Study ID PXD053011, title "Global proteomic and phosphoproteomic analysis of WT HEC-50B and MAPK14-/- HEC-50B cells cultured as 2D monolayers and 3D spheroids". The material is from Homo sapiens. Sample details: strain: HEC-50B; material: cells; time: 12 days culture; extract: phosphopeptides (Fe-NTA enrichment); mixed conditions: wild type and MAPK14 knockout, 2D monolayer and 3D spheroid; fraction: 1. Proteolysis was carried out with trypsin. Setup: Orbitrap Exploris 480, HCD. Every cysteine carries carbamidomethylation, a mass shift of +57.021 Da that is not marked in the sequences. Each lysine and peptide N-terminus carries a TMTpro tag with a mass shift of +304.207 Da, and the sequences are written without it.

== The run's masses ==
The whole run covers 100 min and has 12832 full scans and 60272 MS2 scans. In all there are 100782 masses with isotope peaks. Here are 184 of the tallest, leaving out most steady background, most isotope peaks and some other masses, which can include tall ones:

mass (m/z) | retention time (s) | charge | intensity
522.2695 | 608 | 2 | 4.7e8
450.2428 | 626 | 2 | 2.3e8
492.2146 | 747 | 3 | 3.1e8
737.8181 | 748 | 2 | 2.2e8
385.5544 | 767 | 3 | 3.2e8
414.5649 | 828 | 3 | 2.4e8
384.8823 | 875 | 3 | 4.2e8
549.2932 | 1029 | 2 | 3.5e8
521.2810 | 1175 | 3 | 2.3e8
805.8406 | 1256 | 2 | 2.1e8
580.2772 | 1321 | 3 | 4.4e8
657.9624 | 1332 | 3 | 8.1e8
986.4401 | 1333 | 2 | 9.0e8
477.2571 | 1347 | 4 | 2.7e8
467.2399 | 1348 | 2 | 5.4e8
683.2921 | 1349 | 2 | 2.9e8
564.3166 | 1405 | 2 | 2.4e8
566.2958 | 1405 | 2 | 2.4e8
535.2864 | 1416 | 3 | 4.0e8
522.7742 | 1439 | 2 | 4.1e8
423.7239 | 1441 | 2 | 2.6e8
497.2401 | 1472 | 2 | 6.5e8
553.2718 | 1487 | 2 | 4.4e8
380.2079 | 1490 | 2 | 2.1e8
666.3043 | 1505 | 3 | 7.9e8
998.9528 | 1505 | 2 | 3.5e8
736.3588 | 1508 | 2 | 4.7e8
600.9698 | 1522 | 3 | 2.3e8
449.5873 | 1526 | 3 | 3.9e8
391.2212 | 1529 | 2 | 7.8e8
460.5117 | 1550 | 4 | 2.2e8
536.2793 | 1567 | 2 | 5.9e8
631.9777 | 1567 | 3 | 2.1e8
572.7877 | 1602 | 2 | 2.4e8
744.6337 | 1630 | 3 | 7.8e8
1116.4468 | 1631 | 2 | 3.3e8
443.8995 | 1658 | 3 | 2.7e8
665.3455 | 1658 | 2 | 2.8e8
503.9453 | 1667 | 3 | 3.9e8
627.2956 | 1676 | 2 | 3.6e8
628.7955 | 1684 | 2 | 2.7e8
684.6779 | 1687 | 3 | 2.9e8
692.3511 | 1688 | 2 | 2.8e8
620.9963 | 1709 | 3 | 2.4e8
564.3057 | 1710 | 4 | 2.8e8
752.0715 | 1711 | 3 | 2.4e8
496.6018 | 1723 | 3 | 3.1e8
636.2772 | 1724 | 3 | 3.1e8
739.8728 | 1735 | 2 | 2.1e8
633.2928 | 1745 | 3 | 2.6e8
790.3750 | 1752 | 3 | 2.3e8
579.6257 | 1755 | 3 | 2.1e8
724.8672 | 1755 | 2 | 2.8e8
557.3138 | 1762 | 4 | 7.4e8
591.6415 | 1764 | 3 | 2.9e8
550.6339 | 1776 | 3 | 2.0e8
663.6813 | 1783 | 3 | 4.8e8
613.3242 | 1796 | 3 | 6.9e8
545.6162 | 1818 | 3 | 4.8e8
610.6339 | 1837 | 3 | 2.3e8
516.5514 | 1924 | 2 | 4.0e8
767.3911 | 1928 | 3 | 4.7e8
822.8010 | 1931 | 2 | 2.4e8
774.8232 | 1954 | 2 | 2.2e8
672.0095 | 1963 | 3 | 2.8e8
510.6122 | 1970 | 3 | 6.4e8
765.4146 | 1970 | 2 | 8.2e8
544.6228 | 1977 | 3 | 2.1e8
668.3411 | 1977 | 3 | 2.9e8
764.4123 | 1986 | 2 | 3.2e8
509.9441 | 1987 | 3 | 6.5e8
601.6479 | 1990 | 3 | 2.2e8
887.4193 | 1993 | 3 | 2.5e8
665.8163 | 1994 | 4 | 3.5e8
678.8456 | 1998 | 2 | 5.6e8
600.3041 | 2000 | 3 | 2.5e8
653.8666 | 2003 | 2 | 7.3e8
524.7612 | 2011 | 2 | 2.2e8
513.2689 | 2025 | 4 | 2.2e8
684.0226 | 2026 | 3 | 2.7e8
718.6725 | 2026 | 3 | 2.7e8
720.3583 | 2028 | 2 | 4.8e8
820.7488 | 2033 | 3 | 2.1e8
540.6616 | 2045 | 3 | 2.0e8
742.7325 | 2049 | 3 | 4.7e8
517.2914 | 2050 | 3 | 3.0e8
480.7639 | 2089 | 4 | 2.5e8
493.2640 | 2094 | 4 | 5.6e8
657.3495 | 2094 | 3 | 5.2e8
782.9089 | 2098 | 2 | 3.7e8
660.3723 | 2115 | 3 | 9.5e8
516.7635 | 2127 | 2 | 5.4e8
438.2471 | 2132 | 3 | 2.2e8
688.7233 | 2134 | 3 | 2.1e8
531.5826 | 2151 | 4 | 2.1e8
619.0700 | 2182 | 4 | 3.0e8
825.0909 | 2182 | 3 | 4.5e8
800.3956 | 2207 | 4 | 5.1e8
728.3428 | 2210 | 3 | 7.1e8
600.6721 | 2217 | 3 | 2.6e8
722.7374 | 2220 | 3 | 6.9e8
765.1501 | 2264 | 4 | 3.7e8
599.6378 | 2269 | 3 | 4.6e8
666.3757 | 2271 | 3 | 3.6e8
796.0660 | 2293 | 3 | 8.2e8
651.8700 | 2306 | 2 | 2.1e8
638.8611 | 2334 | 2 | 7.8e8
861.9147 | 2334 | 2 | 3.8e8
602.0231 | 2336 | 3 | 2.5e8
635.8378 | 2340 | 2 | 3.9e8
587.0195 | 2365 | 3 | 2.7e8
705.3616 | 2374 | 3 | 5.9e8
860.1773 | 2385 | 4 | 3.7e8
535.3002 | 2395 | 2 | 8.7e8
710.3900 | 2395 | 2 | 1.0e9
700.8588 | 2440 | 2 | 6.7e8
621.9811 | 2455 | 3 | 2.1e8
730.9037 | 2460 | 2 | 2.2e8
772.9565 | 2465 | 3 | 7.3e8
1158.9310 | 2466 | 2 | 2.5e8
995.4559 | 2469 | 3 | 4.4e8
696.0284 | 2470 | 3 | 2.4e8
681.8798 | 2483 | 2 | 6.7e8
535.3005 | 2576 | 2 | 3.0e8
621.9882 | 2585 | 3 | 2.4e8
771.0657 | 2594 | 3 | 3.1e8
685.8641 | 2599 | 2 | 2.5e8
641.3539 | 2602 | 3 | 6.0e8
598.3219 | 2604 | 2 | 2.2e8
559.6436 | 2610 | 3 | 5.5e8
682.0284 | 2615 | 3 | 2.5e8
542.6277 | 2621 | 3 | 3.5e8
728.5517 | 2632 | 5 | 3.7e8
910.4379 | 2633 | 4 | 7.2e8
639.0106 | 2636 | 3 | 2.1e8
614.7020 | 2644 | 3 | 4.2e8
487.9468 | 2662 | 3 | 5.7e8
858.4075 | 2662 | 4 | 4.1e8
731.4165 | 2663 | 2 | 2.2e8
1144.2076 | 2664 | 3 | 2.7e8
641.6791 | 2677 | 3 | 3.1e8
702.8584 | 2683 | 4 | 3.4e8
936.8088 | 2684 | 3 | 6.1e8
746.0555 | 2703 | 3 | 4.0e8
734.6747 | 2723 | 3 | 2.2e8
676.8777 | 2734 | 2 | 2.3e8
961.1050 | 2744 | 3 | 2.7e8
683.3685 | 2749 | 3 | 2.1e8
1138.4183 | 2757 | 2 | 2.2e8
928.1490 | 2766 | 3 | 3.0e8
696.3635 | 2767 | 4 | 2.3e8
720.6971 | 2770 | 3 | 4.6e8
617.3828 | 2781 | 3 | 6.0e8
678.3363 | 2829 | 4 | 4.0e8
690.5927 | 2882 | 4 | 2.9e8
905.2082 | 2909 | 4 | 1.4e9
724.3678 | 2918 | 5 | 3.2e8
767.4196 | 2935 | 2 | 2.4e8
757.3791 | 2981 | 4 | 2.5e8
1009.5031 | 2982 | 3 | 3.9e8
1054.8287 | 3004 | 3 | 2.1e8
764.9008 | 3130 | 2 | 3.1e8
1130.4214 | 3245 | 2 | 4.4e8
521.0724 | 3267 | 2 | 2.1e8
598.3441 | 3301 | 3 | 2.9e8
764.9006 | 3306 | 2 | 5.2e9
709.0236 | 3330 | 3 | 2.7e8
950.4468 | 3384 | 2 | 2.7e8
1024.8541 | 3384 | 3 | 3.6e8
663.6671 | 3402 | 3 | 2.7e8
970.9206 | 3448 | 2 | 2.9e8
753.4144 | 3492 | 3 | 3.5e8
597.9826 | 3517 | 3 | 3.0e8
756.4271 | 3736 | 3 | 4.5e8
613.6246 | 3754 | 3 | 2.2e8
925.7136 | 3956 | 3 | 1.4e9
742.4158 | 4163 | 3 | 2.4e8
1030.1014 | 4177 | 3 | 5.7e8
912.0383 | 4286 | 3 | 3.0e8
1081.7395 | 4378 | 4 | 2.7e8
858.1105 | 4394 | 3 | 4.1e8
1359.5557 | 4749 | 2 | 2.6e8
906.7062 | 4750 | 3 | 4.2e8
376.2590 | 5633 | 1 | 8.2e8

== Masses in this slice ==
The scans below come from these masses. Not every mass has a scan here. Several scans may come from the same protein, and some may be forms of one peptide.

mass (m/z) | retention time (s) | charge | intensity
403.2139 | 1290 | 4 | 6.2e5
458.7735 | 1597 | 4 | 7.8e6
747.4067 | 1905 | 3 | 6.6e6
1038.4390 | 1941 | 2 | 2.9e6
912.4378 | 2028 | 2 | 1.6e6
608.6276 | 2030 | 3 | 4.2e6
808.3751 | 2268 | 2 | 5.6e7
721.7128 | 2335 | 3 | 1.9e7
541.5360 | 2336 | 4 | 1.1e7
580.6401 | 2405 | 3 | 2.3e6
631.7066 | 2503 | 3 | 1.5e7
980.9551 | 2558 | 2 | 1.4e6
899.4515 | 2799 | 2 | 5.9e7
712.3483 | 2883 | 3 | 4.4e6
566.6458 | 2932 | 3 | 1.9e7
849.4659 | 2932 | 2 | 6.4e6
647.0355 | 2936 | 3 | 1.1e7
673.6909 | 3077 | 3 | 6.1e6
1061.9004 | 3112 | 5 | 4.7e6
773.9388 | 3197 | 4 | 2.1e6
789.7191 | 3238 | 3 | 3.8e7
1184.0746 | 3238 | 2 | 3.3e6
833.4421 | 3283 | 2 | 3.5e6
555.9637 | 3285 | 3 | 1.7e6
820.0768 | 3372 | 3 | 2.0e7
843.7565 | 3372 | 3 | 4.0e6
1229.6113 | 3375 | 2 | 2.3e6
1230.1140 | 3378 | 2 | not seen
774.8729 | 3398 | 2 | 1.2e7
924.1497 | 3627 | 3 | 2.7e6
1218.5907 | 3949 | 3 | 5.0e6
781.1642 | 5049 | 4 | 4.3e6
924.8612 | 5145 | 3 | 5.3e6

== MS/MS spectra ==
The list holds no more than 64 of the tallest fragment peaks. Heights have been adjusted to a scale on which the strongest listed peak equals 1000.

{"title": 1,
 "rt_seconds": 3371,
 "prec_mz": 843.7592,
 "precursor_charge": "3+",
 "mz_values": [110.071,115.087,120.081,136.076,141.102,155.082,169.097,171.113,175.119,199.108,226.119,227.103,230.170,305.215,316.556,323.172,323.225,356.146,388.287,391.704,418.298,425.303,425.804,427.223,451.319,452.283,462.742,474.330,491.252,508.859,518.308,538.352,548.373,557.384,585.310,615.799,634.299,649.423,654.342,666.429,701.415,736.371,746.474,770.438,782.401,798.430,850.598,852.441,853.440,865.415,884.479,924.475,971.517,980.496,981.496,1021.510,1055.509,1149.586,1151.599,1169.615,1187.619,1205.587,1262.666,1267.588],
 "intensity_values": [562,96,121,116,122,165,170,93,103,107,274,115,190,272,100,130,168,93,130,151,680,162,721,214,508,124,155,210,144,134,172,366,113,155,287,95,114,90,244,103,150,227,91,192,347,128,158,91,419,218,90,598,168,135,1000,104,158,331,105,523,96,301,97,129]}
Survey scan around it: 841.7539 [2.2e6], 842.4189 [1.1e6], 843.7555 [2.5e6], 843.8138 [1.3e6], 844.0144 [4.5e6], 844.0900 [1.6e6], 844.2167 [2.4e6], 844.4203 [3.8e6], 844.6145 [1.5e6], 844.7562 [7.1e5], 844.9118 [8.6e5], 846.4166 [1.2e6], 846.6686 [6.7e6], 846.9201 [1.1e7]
Sequence: FSDQAAGPAIPTSNS(+79.97)YSK, probability 95%
From: Serine/threonine-protein kinase MARK2 (MARK2, Q7KZI7)
Peak labels: 981.50 = b_7; 924.48 = b_6; 1169.62 = y_8-H3PO4; 451.32 = y_1; 853.44 = b_5; 538.35 = y_2; 782.40 = b_4; 1149.59 = b_9; 585.31 = y_8-H3PO4++; 226.12 = internal-AGP; 305.22 = intact tag; 654.34 = b_3; 770.44 = y_4-H3PO4; 169.10 = internal-PA; 971.52 = y_6-H3PO4; 155.08 = internal-GP; 701.42 = y_3; 1267.59 = y_8; 452.28 = b_1; 141.10 = internal-PA-CO; 120.08 = Imm-F; 136.08 = Imm-Y; 634.30 = y_8++; 199.11 = internal-PT; 1262.67 = b_10; 171.11 = internal-PT-CO; 884.48 = y_5-H3PO4

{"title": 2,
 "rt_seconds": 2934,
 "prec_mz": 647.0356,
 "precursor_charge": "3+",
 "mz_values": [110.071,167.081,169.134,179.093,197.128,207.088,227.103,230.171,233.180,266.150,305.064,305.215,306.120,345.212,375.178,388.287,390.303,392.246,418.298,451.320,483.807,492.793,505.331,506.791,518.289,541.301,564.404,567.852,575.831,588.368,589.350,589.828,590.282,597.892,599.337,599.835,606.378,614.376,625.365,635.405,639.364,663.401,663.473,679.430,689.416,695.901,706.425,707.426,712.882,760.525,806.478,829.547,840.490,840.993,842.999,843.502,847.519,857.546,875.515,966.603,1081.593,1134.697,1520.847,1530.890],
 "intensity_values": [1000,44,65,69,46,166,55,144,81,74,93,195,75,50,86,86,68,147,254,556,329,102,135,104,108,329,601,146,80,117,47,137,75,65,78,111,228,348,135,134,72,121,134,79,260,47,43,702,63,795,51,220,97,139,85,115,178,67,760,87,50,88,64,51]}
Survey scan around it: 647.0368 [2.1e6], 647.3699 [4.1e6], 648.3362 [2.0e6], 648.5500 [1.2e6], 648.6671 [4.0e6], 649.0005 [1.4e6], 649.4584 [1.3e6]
Sequence: LSTTPAHS(+79.97)PVLK, probability 99%
From: Angiomotin-like protein 1 (AMOTL1, Q8IY63)
Peak labels: 110.07 = Imm-H; 760.53 = y_4; 875.52 = b_6; 707.43 = b_4; 564.40 = y_2; 451.32 = y_1; 614.38 = precursor-H3PO4+++; 541.30 = b_8-H3PO4++; 483.81 = y_6-H3PO4++; 689.42 = b_4-H2O; 418.30 = b_1; 606.38 = b_3; 829.55 = y_5-H3PO4; 305.22 = intact tag; 847.52 = a_6; 567.85 = y_8-H3PO4++; 589.83 = b_9-H3PO4++; 505.33 = b_2; 663.47 = y_3; 588.37 = b_3-H2O; 506.79 = b_7++; 305.06 = internal-HS(+79.97); 1134.70 = y_8-H3PO4; 966.60 = y_6-H3PO4; 679.43 = a_4; 639.36 = b_10-H3PO4++; 390.30 = a_1; 169.13 = internal-PV-CO; 1081.59 = b_8-H3PO4; 695.90 = b_11-H3PO4++; 197.13 = internal-PV

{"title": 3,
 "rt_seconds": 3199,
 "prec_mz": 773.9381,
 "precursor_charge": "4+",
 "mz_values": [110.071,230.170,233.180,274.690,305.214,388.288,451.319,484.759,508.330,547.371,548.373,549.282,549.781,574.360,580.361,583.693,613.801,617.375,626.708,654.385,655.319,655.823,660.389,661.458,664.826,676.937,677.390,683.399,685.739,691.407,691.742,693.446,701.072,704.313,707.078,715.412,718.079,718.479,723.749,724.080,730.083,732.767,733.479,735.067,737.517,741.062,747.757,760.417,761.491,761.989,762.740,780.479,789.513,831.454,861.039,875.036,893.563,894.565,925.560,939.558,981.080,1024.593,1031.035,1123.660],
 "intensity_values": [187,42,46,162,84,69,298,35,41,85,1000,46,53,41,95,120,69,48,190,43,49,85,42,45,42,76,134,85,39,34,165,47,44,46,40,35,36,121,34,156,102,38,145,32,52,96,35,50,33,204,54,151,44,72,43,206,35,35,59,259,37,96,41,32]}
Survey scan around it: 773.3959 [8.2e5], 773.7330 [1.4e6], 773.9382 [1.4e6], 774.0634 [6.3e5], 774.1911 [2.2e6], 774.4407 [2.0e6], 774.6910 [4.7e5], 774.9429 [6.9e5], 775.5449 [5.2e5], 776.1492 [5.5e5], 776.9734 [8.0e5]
Sequence: KPRPPPALGPEET(+79.97)SASAGLPK, probability 50%; KPRPPPALGPEETS(+79.97)ASAGLPK, probability 40%; KPRPPPALGPEETSAS(+79.97)AGLPK, probability 10%
From: Protein SET (SET, Q01105)
Peak labels, assuming the first: 548.37 = y_2; 451.32 = y_1; 939.56 = b_12++; 875.04 = b_11++; 761.99 = b_9++; 626.71 = b_12+++; 274.69 = y_2++; 733.48 = b_8++; 718.48 = y_4; 583.69 = b_11+++; 1024.59 = b_14-H3PO4++; 305.21 = intact tag; 676.94 = b_7++; 737.52 = b_1; 661.46 = y_3; 789.51 = y_5; 508.33 = b_9+++; 981.08 = b_13-H3PO4++

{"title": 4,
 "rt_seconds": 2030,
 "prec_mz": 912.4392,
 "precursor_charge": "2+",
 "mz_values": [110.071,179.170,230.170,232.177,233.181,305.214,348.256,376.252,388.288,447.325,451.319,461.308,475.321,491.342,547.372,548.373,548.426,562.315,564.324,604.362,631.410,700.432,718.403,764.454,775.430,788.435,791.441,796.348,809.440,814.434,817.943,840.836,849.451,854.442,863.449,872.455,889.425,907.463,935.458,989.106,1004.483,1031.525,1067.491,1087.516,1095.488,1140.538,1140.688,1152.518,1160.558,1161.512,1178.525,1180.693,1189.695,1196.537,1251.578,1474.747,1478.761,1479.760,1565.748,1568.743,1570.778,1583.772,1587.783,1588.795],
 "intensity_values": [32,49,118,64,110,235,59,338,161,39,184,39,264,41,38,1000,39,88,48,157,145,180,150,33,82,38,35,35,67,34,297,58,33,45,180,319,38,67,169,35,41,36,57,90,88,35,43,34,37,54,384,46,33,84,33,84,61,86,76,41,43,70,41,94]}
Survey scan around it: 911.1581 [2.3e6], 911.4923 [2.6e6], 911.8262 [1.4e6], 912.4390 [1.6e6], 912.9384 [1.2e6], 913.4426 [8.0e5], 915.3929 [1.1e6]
Sequence: AVENGCCT(+79.97)PK, probability 99%
From: DNA (cytosine-5)-methyltransferase 3A (DNMT3A, Q9Y6K1)
Peak labels: 548.37 = y_2; 1178.53 = b_8-H3PO4; 376.25 = b_1; 475.32 = b_2; 305.21 = intact tag; 451.32 = y_1; 863.45 = precursor-H3PO4++; 935.46 = b_6; 604.36 = b_3; 718.40 = b_4; 631.41 = y_3-H3PO4; 1095.49 = b_7; 775.43 = b_5; 907.46 = a_6; 348.26 = a_1; 1067.49 = a_7; 447.33 = a_2; 889.43 = y_4; 791.44 = y_4-H3PO4; 1251.58 = y_8-H3PO4

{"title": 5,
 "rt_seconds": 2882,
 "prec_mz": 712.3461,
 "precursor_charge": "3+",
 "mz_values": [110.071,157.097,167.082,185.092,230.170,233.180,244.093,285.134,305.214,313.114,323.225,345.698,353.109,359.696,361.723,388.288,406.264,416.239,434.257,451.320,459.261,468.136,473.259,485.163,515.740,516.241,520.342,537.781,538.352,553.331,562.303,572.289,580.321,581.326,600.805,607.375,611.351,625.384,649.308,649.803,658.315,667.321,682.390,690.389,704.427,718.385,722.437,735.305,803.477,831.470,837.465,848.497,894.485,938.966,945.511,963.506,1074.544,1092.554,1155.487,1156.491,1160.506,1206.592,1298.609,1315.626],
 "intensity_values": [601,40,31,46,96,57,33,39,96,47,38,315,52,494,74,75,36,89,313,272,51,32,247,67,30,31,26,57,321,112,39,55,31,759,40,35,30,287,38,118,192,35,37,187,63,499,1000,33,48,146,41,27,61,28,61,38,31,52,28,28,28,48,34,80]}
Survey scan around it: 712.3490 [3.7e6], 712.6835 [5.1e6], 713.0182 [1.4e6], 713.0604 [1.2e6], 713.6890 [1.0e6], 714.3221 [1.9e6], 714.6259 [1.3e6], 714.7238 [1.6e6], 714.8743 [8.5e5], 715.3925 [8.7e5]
Sequence: EFHLNES(+79.97)GDPSSK, probability 99%
From: Protein SET (SET, Q01105) (or a close relative)
Peak labels: 722.44 = y_4; 581.33 = b_2; 110.07 = Imm-H; 718.39 = b_3; 359.70 = b_3++; 538.35 = y_2; 434.26 = b_1; 625.38 = y_3; 451.32 = y_1; 473.26 = b_5++; 658.32 = b_9-H3PO4++; 690.39 = a_3; 831.47 = b_4; 553.33 = a_2; 305.21 = intact tag; 416.24 = b_4++; 1315.63 = b_9-H3PO4; 361.72 = y_4++; 704.43 = y_4-H2O; 945.51 = b_5; 894.49 = y_6; 537.78 = b_6++; 572.29 = b_7-H3PO4++; 1092.55 = y_8-H3PO4; 803.48 = a_4; 1206.59 = y_9-H3PO4; 185.09 = internal-PS; 837.47 = y_5; 600.81 = b_8-H3PO4++; 157.10 = internal-PS-CO; 285.13 = internal-FH; 963.51 = y_7-H3PO4; 406.26 = a_1; 607.38 = y_3-H2O; 244.09 = internal-NE; 167.08 = internal-PS-H2O; 520.34 = y_2-H2O

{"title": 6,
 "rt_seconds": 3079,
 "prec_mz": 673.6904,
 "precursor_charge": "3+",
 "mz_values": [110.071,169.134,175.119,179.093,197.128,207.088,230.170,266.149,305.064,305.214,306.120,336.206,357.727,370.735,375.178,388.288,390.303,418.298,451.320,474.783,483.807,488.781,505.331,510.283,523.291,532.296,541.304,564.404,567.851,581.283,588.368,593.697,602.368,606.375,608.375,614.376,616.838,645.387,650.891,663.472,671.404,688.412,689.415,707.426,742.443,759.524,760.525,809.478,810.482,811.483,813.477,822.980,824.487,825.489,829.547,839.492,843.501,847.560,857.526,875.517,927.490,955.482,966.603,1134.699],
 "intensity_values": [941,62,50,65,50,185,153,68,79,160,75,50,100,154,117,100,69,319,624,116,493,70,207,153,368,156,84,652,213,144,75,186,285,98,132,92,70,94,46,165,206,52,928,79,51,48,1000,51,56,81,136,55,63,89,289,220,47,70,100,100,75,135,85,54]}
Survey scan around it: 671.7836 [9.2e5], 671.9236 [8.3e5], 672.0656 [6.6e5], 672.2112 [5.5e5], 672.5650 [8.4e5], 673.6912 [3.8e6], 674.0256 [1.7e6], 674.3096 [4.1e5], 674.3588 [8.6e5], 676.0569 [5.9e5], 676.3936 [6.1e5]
Relative to scan 2, the neutral mass is about 79.96 Da heavier. Shared peaks include that scan's b_1, b_2, b_3, y_1, y_2, y_3 and y_4. Shifted by that mass: that scan's b_6 to 955.48.
Sequence: LSTT(+79.97)PAHS(+79.97)PVLK, probability 98%
From: Angiomotin-like protein 1 (AMOTL1, Q8IY63)
Peak labels: 760.53 = y_4; 110.07 = Imm-H; 689.42 = b_4-H3PO4; 564.40 = y_2; 451.32 = y_1; 483.81 = y_6-H3PO4++; 418.30 = b_1; 829.55 = y_5-H3PO4; 567.85 = y_8-H3PO4++; 505.33 = b_2; 663.47 = y_3; 305.21 = intact tag; 581.28 = b_8-H3PO4++; 955.48 = b_6; 606.38 = b_3; 966.60 = y_6-H3PO4; 305.06 = internal-HS(+79.97); 927.49 = a_6; 588.37 = b_3-H2O; 616.84 = y_8++; 390.30 = a_1; 169.13 = internal-PV-CO; 1134.70 = y_8-H3PO4; 197.13 = internal-PV

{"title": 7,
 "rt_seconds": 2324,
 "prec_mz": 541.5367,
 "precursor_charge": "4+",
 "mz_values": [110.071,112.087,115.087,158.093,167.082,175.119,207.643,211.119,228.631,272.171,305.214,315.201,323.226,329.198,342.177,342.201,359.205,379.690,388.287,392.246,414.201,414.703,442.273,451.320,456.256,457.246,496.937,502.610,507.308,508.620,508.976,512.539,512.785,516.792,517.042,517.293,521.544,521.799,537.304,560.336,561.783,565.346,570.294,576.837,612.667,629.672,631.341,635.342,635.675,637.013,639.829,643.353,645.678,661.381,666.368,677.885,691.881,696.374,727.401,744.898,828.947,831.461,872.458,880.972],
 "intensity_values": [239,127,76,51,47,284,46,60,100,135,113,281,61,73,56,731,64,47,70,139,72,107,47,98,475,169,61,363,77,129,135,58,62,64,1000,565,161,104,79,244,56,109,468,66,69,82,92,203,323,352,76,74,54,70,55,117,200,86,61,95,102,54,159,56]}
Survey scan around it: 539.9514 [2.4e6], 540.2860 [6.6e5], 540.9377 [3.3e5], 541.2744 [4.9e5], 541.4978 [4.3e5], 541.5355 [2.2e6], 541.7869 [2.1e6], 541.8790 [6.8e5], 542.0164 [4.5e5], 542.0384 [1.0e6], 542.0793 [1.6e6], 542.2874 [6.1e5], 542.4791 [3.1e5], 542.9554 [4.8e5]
Sequence: SVS(+79.97)PLRPETEARPPSR, probability 98%
From: Isoform 2 of Synaptopodin (SYNPO, Q8N3V7-2)
Peak labels: 517.04 = precursor-H3PO4++++; 342.20 = y_6++; 517.29 = precursor-H3PO4++++ iso1; 456.26 = y_4; 570.29 = y_10++; 502.61 = y_13+++; 175.12 = y_1; 560.34 = b_3-H3PO4; 691.88 = b_10-H3PO4++; 457.25 = y_8++; 392.25 = b_1; 112.09 = Imm-R-NH3; 305.21 = intact tag; 228.63 = y_4++; 744.90 = y_13-NH3++; 696.37 = y_12-NH3++; 639.83 = y_11-NH3++; 576.84 = b_8-H3PO4++; 359.21 = y_3; 727.40 = b_11-H3PO4++; 561.78 = y_10-NH3++; 342.18 = y_3-NH3; 666.37 = y_6-NH3; 158.09 = y_1-NH3

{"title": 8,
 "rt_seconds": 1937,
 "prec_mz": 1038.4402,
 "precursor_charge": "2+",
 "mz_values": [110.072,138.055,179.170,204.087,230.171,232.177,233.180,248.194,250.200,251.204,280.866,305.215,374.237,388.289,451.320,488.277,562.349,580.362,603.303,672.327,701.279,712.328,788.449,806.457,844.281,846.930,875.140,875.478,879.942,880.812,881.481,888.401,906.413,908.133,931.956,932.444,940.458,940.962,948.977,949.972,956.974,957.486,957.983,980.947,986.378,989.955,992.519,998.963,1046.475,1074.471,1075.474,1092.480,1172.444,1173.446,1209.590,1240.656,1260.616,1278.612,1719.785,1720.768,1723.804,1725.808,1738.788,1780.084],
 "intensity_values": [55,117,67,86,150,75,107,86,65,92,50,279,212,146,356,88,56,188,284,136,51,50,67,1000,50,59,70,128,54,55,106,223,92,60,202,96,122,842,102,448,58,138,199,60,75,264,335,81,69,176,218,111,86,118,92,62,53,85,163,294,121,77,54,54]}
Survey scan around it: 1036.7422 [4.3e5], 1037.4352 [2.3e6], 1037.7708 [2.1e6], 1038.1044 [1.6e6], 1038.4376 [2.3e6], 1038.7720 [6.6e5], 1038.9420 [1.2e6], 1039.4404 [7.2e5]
Sequence: S(+79.97)NDS(+79.97)TDGEPEEK, probability 75%; S(+79.97)NDST(+79.97)DGEPEEK, probability 25%
From: TATA-binding protein-associated factor 172 (BTAF1, O14981)
Peak labels, assuming the first: 806.46 = y_4; 451.32 = y_1; 992.52 = y_6; 603.30 = b_3-H3PO4; 305.22 = intact tag; 580.36 = y_2; 1173.45 = b_8-H3PO4 iso1; 488.28 = b_2-H3PO4; 1172.44 = b_8-H3PO4; 986.38 = b_6-H3PO4; 788.45 = y_4-H2O; 562.35 = y_2-H2O; 701.28 = b_3

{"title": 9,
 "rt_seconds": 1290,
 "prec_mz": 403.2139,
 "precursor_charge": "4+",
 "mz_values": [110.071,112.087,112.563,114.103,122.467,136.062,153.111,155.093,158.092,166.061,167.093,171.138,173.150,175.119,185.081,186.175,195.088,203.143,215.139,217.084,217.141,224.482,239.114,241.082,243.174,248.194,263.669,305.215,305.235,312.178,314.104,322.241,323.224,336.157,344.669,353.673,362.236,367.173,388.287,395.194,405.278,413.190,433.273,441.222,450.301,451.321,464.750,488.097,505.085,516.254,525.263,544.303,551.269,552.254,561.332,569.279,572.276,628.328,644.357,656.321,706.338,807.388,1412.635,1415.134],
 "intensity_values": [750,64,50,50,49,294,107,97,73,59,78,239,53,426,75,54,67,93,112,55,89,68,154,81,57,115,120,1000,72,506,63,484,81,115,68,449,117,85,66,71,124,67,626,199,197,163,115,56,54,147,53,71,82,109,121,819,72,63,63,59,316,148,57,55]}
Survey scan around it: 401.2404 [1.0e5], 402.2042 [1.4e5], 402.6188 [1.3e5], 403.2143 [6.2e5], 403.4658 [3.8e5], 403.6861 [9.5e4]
Sequence: QQELTHQEHR, probability 99%
From: Vinculin (VCL, P18206)
Peak labels: 305.22 = intact tag; 569.28 = y_4; 110.07 = Imm-H; 433.27 = b_1; 312.18 = y_2; 353.67 = y_5++; 175.12 = y_1; 706.34 = y_5; 441.22 = y_3; 239.11 = internal-TH; 807.39 = y_6; 516.25 = y_8-H2O++; 405.28 = a_1; 561.33 = b_2; 215.14 = internal-LT; 552.25 = y_4-NH3; 367.17 = internal-THQ; 551.27 = y_4-H2O; 158.09 = y_1-NH3; 544.30 = b_2-NH3; 395.19 = y_6-H2O++; 344.67 = y_5-H2O++; 112.09 = Imm-R-NH3; 525.26 = y_8++

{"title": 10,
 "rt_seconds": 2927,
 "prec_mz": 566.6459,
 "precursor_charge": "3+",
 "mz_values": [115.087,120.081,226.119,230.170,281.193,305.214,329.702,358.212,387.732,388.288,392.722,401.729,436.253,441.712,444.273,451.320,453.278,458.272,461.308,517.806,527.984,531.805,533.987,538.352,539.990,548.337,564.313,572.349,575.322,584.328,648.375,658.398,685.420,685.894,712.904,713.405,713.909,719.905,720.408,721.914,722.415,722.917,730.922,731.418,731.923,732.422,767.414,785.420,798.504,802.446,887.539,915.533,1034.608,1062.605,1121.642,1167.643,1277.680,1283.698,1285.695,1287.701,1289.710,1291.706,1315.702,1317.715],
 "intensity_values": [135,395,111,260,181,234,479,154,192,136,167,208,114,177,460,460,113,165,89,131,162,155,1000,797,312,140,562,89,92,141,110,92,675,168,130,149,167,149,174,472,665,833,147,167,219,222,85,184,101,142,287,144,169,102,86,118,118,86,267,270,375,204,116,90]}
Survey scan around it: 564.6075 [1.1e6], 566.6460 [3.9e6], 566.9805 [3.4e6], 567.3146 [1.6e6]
Sequence: RGAS(+79.97)GSIFSK, probability 99%
From: Serine/threonine-protein kinase MARK2 (MARK2, Q7KZI7)
Peak labels: 533.99 = precursor-H3PO4+++; 538.35 = y_2; 685.42 = y_3; 329.70 = b_4-H3PO4++; 451.32 = y_1; 120.08 = Imm-F; 305.21 = intact tag; 401.73 = b_6-H3PO4++; 441.71 = b_6-H2O++; 458.27 = b_7-H3PO4++; 531.81 = b_8-H3PO4++; 358.21 = b_5-H3PO4++; 915.53 = b_7-H3PO4; 802.45 = b_6-H3PO4; 1062.61 = b_8-H3PO4; 798.50 = y_4; 658.40 = b_4-H3PO4; 575.32 = b_9-H3PO4++; 572.35 = b_3-NH3

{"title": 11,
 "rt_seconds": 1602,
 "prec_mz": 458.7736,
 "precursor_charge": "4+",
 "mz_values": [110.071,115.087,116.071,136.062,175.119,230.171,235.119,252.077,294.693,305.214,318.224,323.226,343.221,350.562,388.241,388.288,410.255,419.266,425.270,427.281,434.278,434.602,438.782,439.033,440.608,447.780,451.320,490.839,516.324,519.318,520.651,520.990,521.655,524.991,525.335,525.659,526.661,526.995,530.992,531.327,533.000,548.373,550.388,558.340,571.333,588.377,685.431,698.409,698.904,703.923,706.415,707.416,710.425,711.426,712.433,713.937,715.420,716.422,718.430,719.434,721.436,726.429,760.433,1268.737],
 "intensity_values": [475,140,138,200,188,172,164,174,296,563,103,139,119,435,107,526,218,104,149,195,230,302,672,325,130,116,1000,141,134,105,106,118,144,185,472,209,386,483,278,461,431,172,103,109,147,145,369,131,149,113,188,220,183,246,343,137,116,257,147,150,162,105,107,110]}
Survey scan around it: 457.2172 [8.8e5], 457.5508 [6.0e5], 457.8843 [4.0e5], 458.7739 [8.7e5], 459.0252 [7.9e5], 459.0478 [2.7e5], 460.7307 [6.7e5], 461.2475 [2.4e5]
Sequence: SRKS(+79.97)PHK, probability 80%; S(+79.97)RKSPHK, probability 15%
From: UBX domain-containing protein 7 (UBXN7, O94888)
Peak labels, assuming the first: 451.32 = y_1; 305.21 = intact tag; 110.07 = Imm-H; 525.34 = b_4-H3PO4++; 685.43 = y_3; 294.69 = y_2++; 434.28 = precursor-H3PO4++++; 588.38 = y_2; 343.22 = y_3++

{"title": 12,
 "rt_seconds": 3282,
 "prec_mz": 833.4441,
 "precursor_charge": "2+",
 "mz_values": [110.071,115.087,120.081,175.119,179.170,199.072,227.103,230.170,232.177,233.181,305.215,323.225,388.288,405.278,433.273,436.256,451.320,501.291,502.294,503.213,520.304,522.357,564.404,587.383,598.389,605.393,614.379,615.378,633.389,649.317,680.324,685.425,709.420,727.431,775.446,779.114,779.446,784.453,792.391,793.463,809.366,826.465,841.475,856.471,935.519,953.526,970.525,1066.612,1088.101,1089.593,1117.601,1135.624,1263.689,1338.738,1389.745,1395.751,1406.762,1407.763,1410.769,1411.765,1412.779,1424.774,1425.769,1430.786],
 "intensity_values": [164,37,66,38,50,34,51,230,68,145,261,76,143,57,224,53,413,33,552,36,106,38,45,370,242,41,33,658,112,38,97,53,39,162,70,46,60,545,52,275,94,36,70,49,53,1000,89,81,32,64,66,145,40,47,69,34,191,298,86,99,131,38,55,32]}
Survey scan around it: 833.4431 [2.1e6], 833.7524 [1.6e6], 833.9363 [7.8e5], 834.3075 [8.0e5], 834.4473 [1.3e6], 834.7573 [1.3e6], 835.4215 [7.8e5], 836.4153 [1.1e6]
Sequence: QS(+79.97)IPEEFK, probability 99%
From: Glutamate receptor-interacting protein 1 (GRIP1, Q9Y3R0)
Peak labels: 953.53 = y_5; 615.38 = b_3-H3PO4; 502.29 = b_2-H3PO4; 784.45 = precursor-H3PO4++; 451.32 = y_1; 305.22 = intact tag; 598.39 = y_2; 433.27 = b_1; 727.43 = y_3; 1135.62 = y_7-H3PO4; 970.53 = b_6-H3PO4; 1066.61 = y_6; 841.48 = b_5-H3PO4; 120.08 = Imm-F; 405.28 = a_1; 935.52 = y_5-H2O; 792.39 = b_4-H2O; 227.10 = internal-PE; 856.47 = y_4; 709.42 = y_3-H2O; 503.21 = internal-PEEF

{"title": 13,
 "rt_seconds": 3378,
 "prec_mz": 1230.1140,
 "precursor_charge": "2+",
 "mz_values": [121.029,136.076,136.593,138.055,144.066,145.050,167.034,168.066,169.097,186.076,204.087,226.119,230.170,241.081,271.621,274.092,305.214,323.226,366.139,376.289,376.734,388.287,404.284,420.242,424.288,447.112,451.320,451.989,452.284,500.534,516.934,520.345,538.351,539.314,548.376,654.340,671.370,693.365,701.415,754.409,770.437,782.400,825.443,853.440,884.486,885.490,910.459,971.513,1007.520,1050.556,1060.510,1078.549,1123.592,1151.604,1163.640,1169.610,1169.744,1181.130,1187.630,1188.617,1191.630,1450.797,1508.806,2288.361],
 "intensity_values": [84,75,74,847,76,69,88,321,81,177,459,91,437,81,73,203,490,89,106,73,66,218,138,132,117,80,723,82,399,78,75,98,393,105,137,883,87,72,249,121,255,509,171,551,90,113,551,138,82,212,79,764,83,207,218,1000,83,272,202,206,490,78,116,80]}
Sequence: FSDQAGPAIPTSNS(+79.97)YSK selected as M+1, probability 98%
From: a variant or close relative of Serine/threonine-protein kinase MARK2 (MARK2, Q7KZI7)
Peak labels: 1169.61 = y_8-H3PO4; 654.34 = b_3; 1078.55 = b_8; 451.32 = y_1; 910.46 = b_6; 853.44 = b_5; 782.40 = b_4; 1191.63 = b_9; 305.21 = intact tag; 452.28 = b_1; 538.35 = y_2; 770.44 = y_4-H3PO4; 701.42 = y_3; 1163.64 = a_9; 1050.56 = a_8; 825.44 = a_5; 971.51 = y_6-H3PO4; 754.41 = y_12-H3PO4++; 424.29 = a_1; 885.49 = y_5-H3PO4 iso1; 539.31 = b_2; 520.35 = y_2-H2O; 226.12 = internal-AGP; 884.49 = y_5-H3PO4; 1007.52 = b_7; 169.10 = internal-PA; 1450.80 = y_11-H3PO4; 136.08 = Imm-Y

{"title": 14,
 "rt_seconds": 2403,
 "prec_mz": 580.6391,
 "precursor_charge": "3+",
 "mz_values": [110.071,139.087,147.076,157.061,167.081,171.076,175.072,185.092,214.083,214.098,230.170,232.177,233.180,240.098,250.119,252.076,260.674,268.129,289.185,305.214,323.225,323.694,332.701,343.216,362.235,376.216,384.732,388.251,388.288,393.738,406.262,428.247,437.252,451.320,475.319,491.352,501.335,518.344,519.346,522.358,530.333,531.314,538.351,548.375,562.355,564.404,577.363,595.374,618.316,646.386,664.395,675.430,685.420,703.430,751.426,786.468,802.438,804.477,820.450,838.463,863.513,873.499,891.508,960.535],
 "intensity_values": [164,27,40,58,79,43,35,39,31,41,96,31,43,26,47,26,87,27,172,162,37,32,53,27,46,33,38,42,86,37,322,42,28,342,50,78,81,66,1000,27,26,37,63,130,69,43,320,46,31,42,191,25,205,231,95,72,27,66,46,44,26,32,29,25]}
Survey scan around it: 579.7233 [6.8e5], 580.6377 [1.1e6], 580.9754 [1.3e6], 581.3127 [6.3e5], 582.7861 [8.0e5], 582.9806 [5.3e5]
Sequence: TLPSTSSS(+79.97)GSK, probability 70%; TLPSTSSSGS(+79.97)K, probability 25%
From: Nuclear factor 1 C-type (NFIC, P08651)
Peak labels, assuming the first: 519.35 = b_2; 451.32 = y_1; 406.26 = b_1; 577.36 = y_3-H2O; 703.43 = b_4; 685.42 = b_4-H2O; 664.40 = y_4-H3PO4; 289.19 = y_3-H2O++; 305.21 = intact tag; 751.43 = y_5-H3PO4; 260.67 = y_2-H2O++; 501.34 = b_2-H2O; 167.08 = internal-PS-H2O; 491.35 = a_2; 786.47 = b_5-H2O; 804.48 = b_5; 538.35 = y_2; 157.06 = internal-SS-H2O; 332.70 = y_4-H3PO4++; 595.37 = y_3; 838.46 = y_6-H3PO4; 147.08 = internal-SS-CO; 185.09 = internal-PS; 175.07 = internal-SS; 376.22 = y_5-H3PO4++; 873.50 = b_6-H2O; 891.51 = b_6; 863.51 = a_6; 960.54 = b_7-H2O

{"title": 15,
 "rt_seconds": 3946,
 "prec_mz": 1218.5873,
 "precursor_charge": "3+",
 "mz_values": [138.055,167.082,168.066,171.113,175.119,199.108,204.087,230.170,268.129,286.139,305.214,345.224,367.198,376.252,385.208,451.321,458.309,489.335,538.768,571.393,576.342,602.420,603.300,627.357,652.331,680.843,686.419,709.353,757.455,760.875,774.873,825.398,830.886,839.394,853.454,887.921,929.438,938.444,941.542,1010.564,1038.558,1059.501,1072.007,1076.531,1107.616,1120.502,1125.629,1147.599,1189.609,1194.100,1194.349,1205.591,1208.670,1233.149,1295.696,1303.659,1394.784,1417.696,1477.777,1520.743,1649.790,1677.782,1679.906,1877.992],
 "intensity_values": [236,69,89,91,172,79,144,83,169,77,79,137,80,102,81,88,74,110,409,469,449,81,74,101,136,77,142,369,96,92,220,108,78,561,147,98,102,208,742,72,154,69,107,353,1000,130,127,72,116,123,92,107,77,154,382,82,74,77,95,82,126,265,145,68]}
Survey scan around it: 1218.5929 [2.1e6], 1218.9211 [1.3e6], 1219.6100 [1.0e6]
Sequence: RDPSSNDINGGMEPTPSTVSTPS(+79.97)PSADLLGLR selected as M+1, probability 95%
From: AP-2 complex subunit alpha-1 (AP2A1, O95782)
Peak labels: 1107.62 = y_11-H3PO4; 941.54 = y_9; 839.39 = b_13++; 571.39 = y_5; 576.34 = b_2; 538.77 = b_7++; 1295.70 = y_13-H3PO4; 709.35 = b_11++; 1076.53 = b_7; 1677.78 = b_13; 774.87 = b_12++; 938.44 = b_15++; 175.12 = y_1; 268.13 = internal-TPS-H2O; 1679.91 = y_17-H3PO4; 686.42 = y_6; 345.22 = y_3; 652.33 = b_9++; 1649.79 = a_13; 1189.61 = b_8; 1205.59 = y_11; 1072.01 = b_18-H2O++; 929.44 = b_15-H2O++; 887.92 = b_14++; 757.46 = y_7; 171.11 = internal-LG; 1303.66 = b_9; 385.21 = internal-PSTV; 305.21 = intact tag; 199.11 = internal-PT; 830.89 = b_13-NH3++; 1417.70 = b_11; 1208.67 = y_12-H3PO4; 286.14 = internal-TPS; 680.84 = b_10++; 603.30 = y_11++; 458.31 = y_4; 1010.56 = y_10-H3PO4; 1059.50 = b_7-NH3; 1877.99 = y_19-H3PO4

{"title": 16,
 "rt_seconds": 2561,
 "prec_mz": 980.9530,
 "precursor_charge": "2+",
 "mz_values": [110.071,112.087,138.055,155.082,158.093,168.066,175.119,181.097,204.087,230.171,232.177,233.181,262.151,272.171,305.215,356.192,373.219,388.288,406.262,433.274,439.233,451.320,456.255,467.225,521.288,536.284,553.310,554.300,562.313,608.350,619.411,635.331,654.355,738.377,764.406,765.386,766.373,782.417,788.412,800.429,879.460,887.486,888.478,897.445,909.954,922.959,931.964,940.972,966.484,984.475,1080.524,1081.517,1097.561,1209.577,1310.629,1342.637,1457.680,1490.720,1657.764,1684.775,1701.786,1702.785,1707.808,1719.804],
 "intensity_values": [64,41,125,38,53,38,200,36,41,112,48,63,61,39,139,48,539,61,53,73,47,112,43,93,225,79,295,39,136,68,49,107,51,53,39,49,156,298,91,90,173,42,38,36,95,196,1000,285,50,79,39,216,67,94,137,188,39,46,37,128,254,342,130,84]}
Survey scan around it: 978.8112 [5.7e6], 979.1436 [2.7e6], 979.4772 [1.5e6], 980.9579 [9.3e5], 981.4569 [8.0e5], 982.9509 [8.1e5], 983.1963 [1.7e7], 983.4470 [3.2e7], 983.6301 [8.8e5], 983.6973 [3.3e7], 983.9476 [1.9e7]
Sequence: TDNMLSDQTPT(+79.97)PTR, probability 99%
From: Cyclic AMP-responsive element-binding protein 5 (CREB5, Q02930)
Peak labels: 931.96 = precursor-H3PO4++; 373.22 = y_3; 782.42 = y_7-H3PO4; 553.31 = y_5-H3PO4; 521.29 = b_2; 1081.52 = b_7; 175.12 = y_1; 1342.64 = y_12-H3PO4; 879.46 = b_5; 766.37 = b_4; 305.22 = intact tag; 1310.63 = b_9; 635.33 = b_3; 1209.58 = b_8; 984.48 = y_9-H3PO4; 1097.56 = y_10-H3PO4; 738.38 = a_4; 406.26 = b_1; 158.09 = y_1-NH3; 654.36 = y_6-H3PO4; 966.48 = b_6; 356.19 = y_3-NH3; 1490.72 = b_11-H3PO4; 456.26 = y_4-H3PO4; 112.09 = Imm-R-NH3; 1457.68 = y_13-H3PO4; 897.45 = y_8-H3PO4

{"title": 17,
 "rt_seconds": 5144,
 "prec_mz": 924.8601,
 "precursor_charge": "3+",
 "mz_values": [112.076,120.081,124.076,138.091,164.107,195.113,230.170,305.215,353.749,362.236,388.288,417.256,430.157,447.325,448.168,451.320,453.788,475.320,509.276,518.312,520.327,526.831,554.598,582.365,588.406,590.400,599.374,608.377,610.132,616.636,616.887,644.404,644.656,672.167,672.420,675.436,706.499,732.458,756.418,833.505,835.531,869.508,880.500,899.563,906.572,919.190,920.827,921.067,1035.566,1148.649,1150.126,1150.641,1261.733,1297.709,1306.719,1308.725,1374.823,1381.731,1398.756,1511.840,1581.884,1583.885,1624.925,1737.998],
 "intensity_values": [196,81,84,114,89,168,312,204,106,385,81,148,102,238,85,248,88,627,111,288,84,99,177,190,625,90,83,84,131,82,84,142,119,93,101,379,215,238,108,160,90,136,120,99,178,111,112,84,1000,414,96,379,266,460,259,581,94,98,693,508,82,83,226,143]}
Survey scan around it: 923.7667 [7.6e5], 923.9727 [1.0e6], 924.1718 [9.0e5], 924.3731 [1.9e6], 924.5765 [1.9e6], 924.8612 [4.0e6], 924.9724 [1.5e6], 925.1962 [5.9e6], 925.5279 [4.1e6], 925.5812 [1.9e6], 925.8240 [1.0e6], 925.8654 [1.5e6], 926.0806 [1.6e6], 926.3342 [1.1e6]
Sequence: GILSGTSDLLLTFDEAEVRK, probability 99%
From: Vinculin (VCL, P18206)
Peak labels: 1035.57 = b_8; 1398.76 = y_9; 475.32 = b_2; 588.41 = b_3; 1511.84 = y_10; 1297.71 = y_8; 1148.65 = b_9; 362.24 = b_1; 675.44 = b_4; 1150.64 = y_7; 518.31 = y_6++; 1261.73 = b_10; 451.32 = y_1; 447.33 = a_2; 732.46 = b_5; 1624.93 = y_11; 305.22 = intact tag; 906.57 = y_5; 833.51 = b_6; 1738.00 = y_12; 869.51 = y_12++; 919.19 = precursor-NH3+++; 756.42 = y_10++; 353.75 = y_3++; 1381.73 = y_9-NH3; 1374.82 = b_11; 590.40 = y_2-NH3; 835.53 = y_4; 453.79 = y_5++; 120.08 = Imm-F

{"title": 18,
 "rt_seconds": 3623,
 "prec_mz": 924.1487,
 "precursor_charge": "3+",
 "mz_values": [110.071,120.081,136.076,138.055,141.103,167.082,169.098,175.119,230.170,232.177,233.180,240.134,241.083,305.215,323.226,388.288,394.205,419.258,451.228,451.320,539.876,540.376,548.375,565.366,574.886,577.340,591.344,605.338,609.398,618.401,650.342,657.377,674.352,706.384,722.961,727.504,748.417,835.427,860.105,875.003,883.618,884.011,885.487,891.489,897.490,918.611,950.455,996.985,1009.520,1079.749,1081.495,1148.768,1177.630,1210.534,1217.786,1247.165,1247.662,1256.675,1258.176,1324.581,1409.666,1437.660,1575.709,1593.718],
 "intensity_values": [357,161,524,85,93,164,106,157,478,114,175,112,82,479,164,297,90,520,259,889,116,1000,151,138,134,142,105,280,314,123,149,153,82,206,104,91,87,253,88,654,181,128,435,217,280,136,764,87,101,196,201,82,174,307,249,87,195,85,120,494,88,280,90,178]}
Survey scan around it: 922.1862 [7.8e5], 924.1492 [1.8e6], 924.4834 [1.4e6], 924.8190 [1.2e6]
Sequence: NWTEDMEGGISS(+79.97)PVKK, probability 99%
From: Nuclear factor 1 C-type (NFIC, P08651)
Peak labels: 540.38 = y_4++; 451.32 = y_1; 950.46 = b_5; 419.26 = b_1; 1324.58 = b_9; 305.22 = intact tag; 1210.53 = b_7; 1437.66 = b_10; 605.34 = b_2; 835.43 = b_4; 891.49 = precursor-H3PO4+++; 706.38 = b_3; 1081.50 = b_6; 1079.75 = y_4; 883.62 = y_2; 1593.72 = b_12-H3PO4; 577.34 = a_2; 574.89 = y_5-H3PO4++; 618.40 = y_6-H3PO4++; 1409.67 = a_10; 1148.77 = y_5-H3PO4

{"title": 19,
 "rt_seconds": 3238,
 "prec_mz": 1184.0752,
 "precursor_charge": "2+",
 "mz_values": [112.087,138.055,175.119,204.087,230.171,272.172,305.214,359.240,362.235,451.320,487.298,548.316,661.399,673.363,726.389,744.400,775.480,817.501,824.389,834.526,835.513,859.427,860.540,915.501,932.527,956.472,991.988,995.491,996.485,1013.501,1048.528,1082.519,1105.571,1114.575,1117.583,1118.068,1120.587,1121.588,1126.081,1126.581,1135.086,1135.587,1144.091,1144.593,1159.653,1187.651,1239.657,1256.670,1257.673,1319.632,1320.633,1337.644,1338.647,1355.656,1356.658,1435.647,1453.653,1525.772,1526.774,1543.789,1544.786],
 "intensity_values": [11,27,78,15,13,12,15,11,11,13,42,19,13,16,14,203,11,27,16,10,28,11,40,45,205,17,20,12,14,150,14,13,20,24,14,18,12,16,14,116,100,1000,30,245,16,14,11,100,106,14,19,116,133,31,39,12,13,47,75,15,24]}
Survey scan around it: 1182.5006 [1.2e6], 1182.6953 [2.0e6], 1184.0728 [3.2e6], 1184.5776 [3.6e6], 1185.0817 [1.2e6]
Sequence: GWLRDPSAS(+79.97)PGDAGEQAIR, probability 99%
From: Vinculin (VCL, P18206)
Peak labels: 932.53 = b_5; 744.40 = y_7; 1013.50 = y_10; 1257.67 = b_9-H3PO4 iso1; 1135.09 = precursor-H3PO4++; 1256.67 = b_9-H3PO4; 175.12 = y_1; 1526.77 = b_12-H3PO4 iso1; 1525.77 = b_12-H3PO4; 915.50 = b_5-NH3; 487.30 = y_4; 817.50 = b_4; 548.32 = b_2; 1159.65 = a_8; 673.36 = y_6; 305.21 = intact tag; 726.39 = y_7-H2O; 1187.65 = b_8; 1082.52 = y_11-H3PO4; 661.40 = b_3; 995.49 = y_10-H2O; 359.24 = y_3; 112.09 = Imm-R-NH3; 859.43 = y_8; 362.24 = b_1

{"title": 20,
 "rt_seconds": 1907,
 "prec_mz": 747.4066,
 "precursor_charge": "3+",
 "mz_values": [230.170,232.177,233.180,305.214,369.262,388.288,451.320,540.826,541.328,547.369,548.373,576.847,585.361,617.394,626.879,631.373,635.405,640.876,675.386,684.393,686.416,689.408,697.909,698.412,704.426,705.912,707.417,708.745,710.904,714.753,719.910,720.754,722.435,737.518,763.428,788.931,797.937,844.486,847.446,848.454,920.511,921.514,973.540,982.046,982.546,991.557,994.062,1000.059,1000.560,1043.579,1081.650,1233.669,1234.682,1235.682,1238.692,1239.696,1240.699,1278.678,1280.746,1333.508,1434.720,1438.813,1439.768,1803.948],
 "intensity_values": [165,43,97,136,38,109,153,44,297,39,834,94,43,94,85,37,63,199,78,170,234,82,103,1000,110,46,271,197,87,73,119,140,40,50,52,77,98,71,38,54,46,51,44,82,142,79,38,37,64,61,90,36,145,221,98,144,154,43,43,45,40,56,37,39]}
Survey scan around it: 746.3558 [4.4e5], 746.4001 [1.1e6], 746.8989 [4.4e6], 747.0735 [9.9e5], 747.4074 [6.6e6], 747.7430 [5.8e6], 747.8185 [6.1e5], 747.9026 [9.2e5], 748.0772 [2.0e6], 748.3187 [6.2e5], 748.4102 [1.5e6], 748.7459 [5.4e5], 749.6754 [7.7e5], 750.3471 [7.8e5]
Sequence: KQTDAQSASS(+79.97)PK, probability 70%; KQTDAQSAS(+79.97)SPK, probability 20%; KQTDAQS(+79.97)ASSPK, probability 10%
From: Glutamate receptor-interacting protein 1 (GRIP1, Q9Y3R0)
Peak labels, assuming the first: 548.37 = y_2; 541.33 = b_4++; 640.88 = b_6++; 684.39 = b_7++; 451.32 = y_1; 305.21 = intact tag; 719.91 = b_8++; 704.43 = y_4-H3PO4; 797.94 = b_10-H3PO4++; 576.85 = b_5++; 617.39 = y_3-H3PO4; 1081.65 = b_4; 710.90 = b_8-H2O++; 675.39 = b_7-H2O++; 714.75 = precursor-H3PO4+++; 1438.81 = b_8; 763.43 = b_9++; 737.52 = b_1; 1280.75 = b_6; 369.26 = b_1++

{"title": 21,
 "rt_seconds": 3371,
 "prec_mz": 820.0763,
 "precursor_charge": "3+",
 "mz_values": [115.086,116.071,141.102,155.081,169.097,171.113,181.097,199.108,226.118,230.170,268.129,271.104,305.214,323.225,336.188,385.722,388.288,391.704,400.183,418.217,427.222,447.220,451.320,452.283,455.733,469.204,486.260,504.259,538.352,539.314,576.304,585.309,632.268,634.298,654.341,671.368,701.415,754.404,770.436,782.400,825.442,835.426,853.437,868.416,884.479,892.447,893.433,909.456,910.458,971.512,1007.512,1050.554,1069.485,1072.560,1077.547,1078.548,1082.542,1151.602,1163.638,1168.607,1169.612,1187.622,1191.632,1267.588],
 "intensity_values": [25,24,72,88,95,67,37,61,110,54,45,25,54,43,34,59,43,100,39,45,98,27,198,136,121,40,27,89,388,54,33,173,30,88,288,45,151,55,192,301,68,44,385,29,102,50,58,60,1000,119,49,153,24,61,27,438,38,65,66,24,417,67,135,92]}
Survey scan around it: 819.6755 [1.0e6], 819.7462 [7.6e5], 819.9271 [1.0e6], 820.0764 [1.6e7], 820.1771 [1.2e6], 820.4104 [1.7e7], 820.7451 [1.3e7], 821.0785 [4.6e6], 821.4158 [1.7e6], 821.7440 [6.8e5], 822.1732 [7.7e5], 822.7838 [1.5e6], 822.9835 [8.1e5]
Sequence: FSDQAGPAIPTSNS(+79.97)YSK, probability 99%
From: a variant or close relative of Serine/threonine-protein kinase MARK2 (MARK2, Q7KZI7)
Peak labels: 910.46 = b_6; 1078.55 = b_8; 1169.61 = y_8-H3PO4; 538.35 = y_2; 853.44 = b_5; 782.40 = b_4; 654.34 = b_3; 451.32 = y_1; 770.44 = y_4-H3PO4; 585.31 = y_8-H3PO4++; 1050.55 = a_8; 701.42 = y_3; 452.28 = b_1; 1191.63 = b_9; 971.51 = y_6-H3PO4; 226.12 = internal-AGP; 884.48 = y_5-H3PO4; 169.10 = internal-PA; 1267.59 = y_8; 155.08 = internal-GP; 634.30 = y_8++; 141.10 = internal-PA-CO; 825.44 = a_5; 171.11 = internal-PT-CO; 1163.64 = a_9; 1072.56 = y_7-H3PO4; 199.11 = internal-PT; 385.72 = y_4-H3PO4++; 893.43 = b_6-NH3; 754.40 = y_12-H3PO4++; 305.21 = intact tag; 539.31 = b_2; 892.45 = b_6-H2O; 1007.51 = b_7; 835.43 = b_5-H2O; 400.18 = internal-PTSN; 181.10 = internal-PT-H2O; 868.42 = y_4; 486.26 = y_6-H3PO4++; 1069.49 = y_6

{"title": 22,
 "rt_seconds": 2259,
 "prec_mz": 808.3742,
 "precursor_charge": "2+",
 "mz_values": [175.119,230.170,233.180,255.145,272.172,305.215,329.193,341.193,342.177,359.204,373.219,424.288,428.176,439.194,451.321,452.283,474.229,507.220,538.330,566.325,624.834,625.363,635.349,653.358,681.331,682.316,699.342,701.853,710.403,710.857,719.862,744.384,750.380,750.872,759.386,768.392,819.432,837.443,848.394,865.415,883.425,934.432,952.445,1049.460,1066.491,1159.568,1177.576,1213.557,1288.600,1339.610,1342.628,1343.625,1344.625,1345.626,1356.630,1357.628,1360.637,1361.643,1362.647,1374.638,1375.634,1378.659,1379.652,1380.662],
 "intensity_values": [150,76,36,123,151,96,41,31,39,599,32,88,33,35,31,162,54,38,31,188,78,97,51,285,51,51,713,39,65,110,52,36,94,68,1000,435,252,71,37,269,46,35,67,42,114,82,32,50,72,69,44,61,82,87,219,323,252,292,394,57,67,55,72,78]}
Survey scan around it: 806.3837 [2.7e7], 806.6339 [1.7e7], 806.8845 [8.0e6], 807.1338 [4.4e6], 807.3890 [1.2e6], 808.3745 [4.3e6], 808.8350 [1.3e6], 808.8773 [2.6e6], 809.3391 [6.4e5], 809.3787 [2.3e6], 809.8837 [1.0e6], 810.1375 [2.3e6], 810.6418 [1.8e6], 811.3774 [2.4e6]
Sequence: FNSPS(+79.97)PQDSPR, probability 98%
From: Nuclear factor 1 C-type (NFIC, P08651)
Peak labels: 759.39 = precursor-H3PO4++; 699.34 = y_6; 359.20 = y_3; 653.36 = b_3; 865.42 = y_8-H3PO4; 819.43 = b_5-H3PO4; 566.33 = b_2; 452.28 = b_1; 272.17 = y_2; 175.12 = y_1; 255.15 = y_2-NH3; 1066.49 = y_10-H3PO4; 625.36 = a_3; 305.22 = intact tag; 424.29 = a_1; 1159.57 = b_8-H3PO4; 952.45 = y_9-H3PO4; 474.23 = y_4; 635.35 = b_3-H2O; 681.33 = y_6-H2O; 682.32 = y_6-NH3; 342.18 = y_3-NH3; 428.18 = internal-PQDS; 341.19 = y_3-H2O; 538.33 = a_2

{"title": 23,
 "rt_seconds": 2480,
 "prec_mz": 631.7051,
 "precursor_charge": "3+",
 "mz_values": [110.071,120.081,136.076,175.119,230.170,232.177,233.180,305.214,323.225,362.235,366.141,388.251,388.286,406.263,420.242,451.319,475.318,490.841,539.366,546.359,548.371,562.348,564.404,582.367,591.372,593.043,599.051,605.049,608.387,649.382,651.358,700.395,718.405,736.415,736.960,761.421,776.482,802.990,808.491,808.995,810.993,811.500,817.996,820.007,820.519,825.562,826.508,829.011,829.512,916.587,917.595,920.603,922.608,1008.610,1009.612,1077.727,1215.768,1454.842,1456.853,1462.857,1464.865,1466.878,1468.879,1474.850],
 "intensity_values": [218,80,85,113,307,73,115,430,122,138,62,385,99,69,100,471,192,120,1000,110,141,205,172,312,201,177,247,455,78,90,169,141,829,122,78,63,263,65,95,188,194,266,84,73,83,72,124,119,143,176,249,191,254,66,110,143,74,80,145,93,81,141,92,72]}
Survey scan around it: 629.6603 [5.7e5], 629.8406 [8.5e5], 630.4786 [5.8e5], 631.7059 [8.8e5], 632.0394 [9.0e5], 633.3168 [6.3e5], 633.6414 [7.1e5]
Sequence: GLSSS(+79.97)PPKK, probability 98%
From: UBX domain-containing protein 7 (UBXN7, O94888)
Peak labels: 539.37 = y_4++; 718.41 = b_5-H3PO4; 451.32 = y_1; 305.21 = intact tag; 599.05 = precursor-H3PO4+++; 562.35 = b_3; 475.32 = b_2; 1077.73 = y_4; 362.24 = b_1; 490.84 = y_3++; 649.38 = b_4

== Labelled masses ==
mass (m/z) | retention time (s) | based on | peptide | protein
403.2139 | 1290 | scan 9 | QQELTHQEHR | VCL
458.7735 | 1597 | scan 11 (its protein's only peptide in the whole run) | SRKS(+79.97)PHK (site uncertain) | UBXN7 (rests on one peptide)
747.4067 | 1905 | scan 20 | KQTDAQSASS(+79.97)PK (site uncertain) | GRIP1
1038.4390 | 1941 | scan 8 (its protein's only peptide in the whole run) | S(+79.97)NDS(+79.97)TDGEPEEK (site uncertain) | BTAF1 (rests on one peptide)
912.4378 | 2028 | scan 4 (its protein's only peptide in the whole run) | AVENGCCT(+79.97)PK | DNMT3A (rests on one peptide)
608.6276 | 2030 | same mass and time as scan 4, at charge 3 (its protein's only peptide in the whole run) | AVENGCCT(+79.97)PK | DNMT3A (rests on one peptide)
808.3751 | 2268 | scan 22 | FNSPS(+79.97)PQDSPR | NFIC
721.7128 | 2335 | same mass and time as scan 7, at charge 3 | SVS(+79.97)PLRPETEARPPSR | SYNPO
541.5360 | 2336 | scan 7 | SVS(+79.97)PLRPETEARPPSR | SYNPO
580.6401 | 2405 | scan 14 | TLPSTSSS(+79.97)GSK (site uncertain) | NFIC
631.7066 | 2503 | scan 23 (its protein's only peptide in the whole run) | GLSSS(+79.97)PPKK | UBXN7 (rests on one peptide)
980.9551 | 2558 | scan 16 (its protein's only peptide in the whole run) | TDNMLSDQTPT(+79.97)PTR | CREB5 (rests on one peptide)
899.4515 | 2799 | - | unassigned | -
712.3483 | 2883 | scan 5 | EFHLNES(+79.97)GDPSSK | SET (or a close relative)
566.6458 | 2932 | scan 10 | RGAS(+79.97)GSIFSK | MARK2
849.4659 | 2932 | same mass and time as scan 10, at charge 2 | RGAS(+79.97)GSIFSK | MARK2
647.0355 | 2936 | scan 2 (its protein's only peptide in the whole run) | LSTTPAHS(+79.97)PVLK | AMOTL1 (rests on one peptide)
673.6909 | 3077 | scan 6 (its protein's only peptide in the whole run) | LSTT(+79.97)PAHS(+79.97)PVLK | AMOTL1 (rests on one peptide)
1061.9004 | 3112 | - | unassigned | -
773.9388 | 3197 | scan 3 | KPRPPPALGPEET(+79.97)SASAGLPK (site uncertain) | SET
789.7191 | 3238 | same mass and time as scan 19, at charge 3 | GWLRDPSAS(+79.97)PGDAGEQAIR | VCL
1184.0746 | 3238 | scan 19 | GWLRDPSAS(+79.97)PGDAGEQAIR | VCL
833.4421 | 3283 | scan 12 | QS(+79.97)IPEEFK | GRIP1
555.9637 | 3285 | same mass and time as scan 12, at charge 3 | QS(+79.97)IPEEFK | GRIP1
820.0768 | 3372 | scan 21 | FSDQAGPAIPTSNS(+79.97)YSK | a variant or close relative of MARK2
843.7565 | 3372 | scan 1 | FSDQAAGPAIPTSNS(+79.97)YSK | MARK2
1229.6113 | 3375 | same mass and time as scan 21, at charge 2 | FSDQAGPAIPTSNS(+79.97)YSK | a variant or close relative of MARK2
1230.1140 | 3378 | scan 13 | FSDQAGPAIPTSNS(+79.97)YSK selected as M+1 | a variant or close relative of MARK2
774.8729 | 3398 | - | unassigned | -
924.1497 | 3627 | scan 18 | NWTEDMEGGISS(+79.97)PVKK | NFIC
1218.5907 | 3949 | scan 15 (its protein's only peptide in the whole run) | RDPSSNDINGGMEPTPSTVSTPS(+79.97)PSADLLGLR selected as M+1 | AP2A1 (rests on one peptide)
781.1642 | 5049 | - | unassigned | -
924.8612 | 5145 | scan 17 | GILSGTSDLLLTFDEAEVRK | VCL

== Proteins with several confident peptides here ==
- Scans 1, 10, 13 and 21: 3 peptides of Serine/threonine-protein kinase MARK2 (MARK2, Q7KZI7) or of its close relatives.
- Scans 3 and 5: 2 peptides of Protein SET (SET, Q01105). These scans cover residues 15-35 and 155-167 of its 290 residues. 1 of the peptides could also come from a close relative.
- Scans 9, 17 and 19: 3 peptides of Vinculin (VCL, P18206). These scans cover residues 114-133, 179-188 and 282-300 of its 1134 residues.
- Scans 11 and 23: 2 peptides of UBX domain-containing protein 7 (UBXN7, O94888). These scans cover residues 266-274 and 347-353 of its 489 residues.
- Scans 12 and 20: 2 peptides of Glutamate receptor-interacting protein 1 (GRIP1, Q9Y3R0). These scans cover residues 42-49 and 753-764 of its 1128 residues.
- Scans 14, 18 and 22: 3 peptides of Nuclear factor 1 C-type (NFIC, P08651). These scans cover residues 270-280, 312-327 and 335-345 of its 508 residues.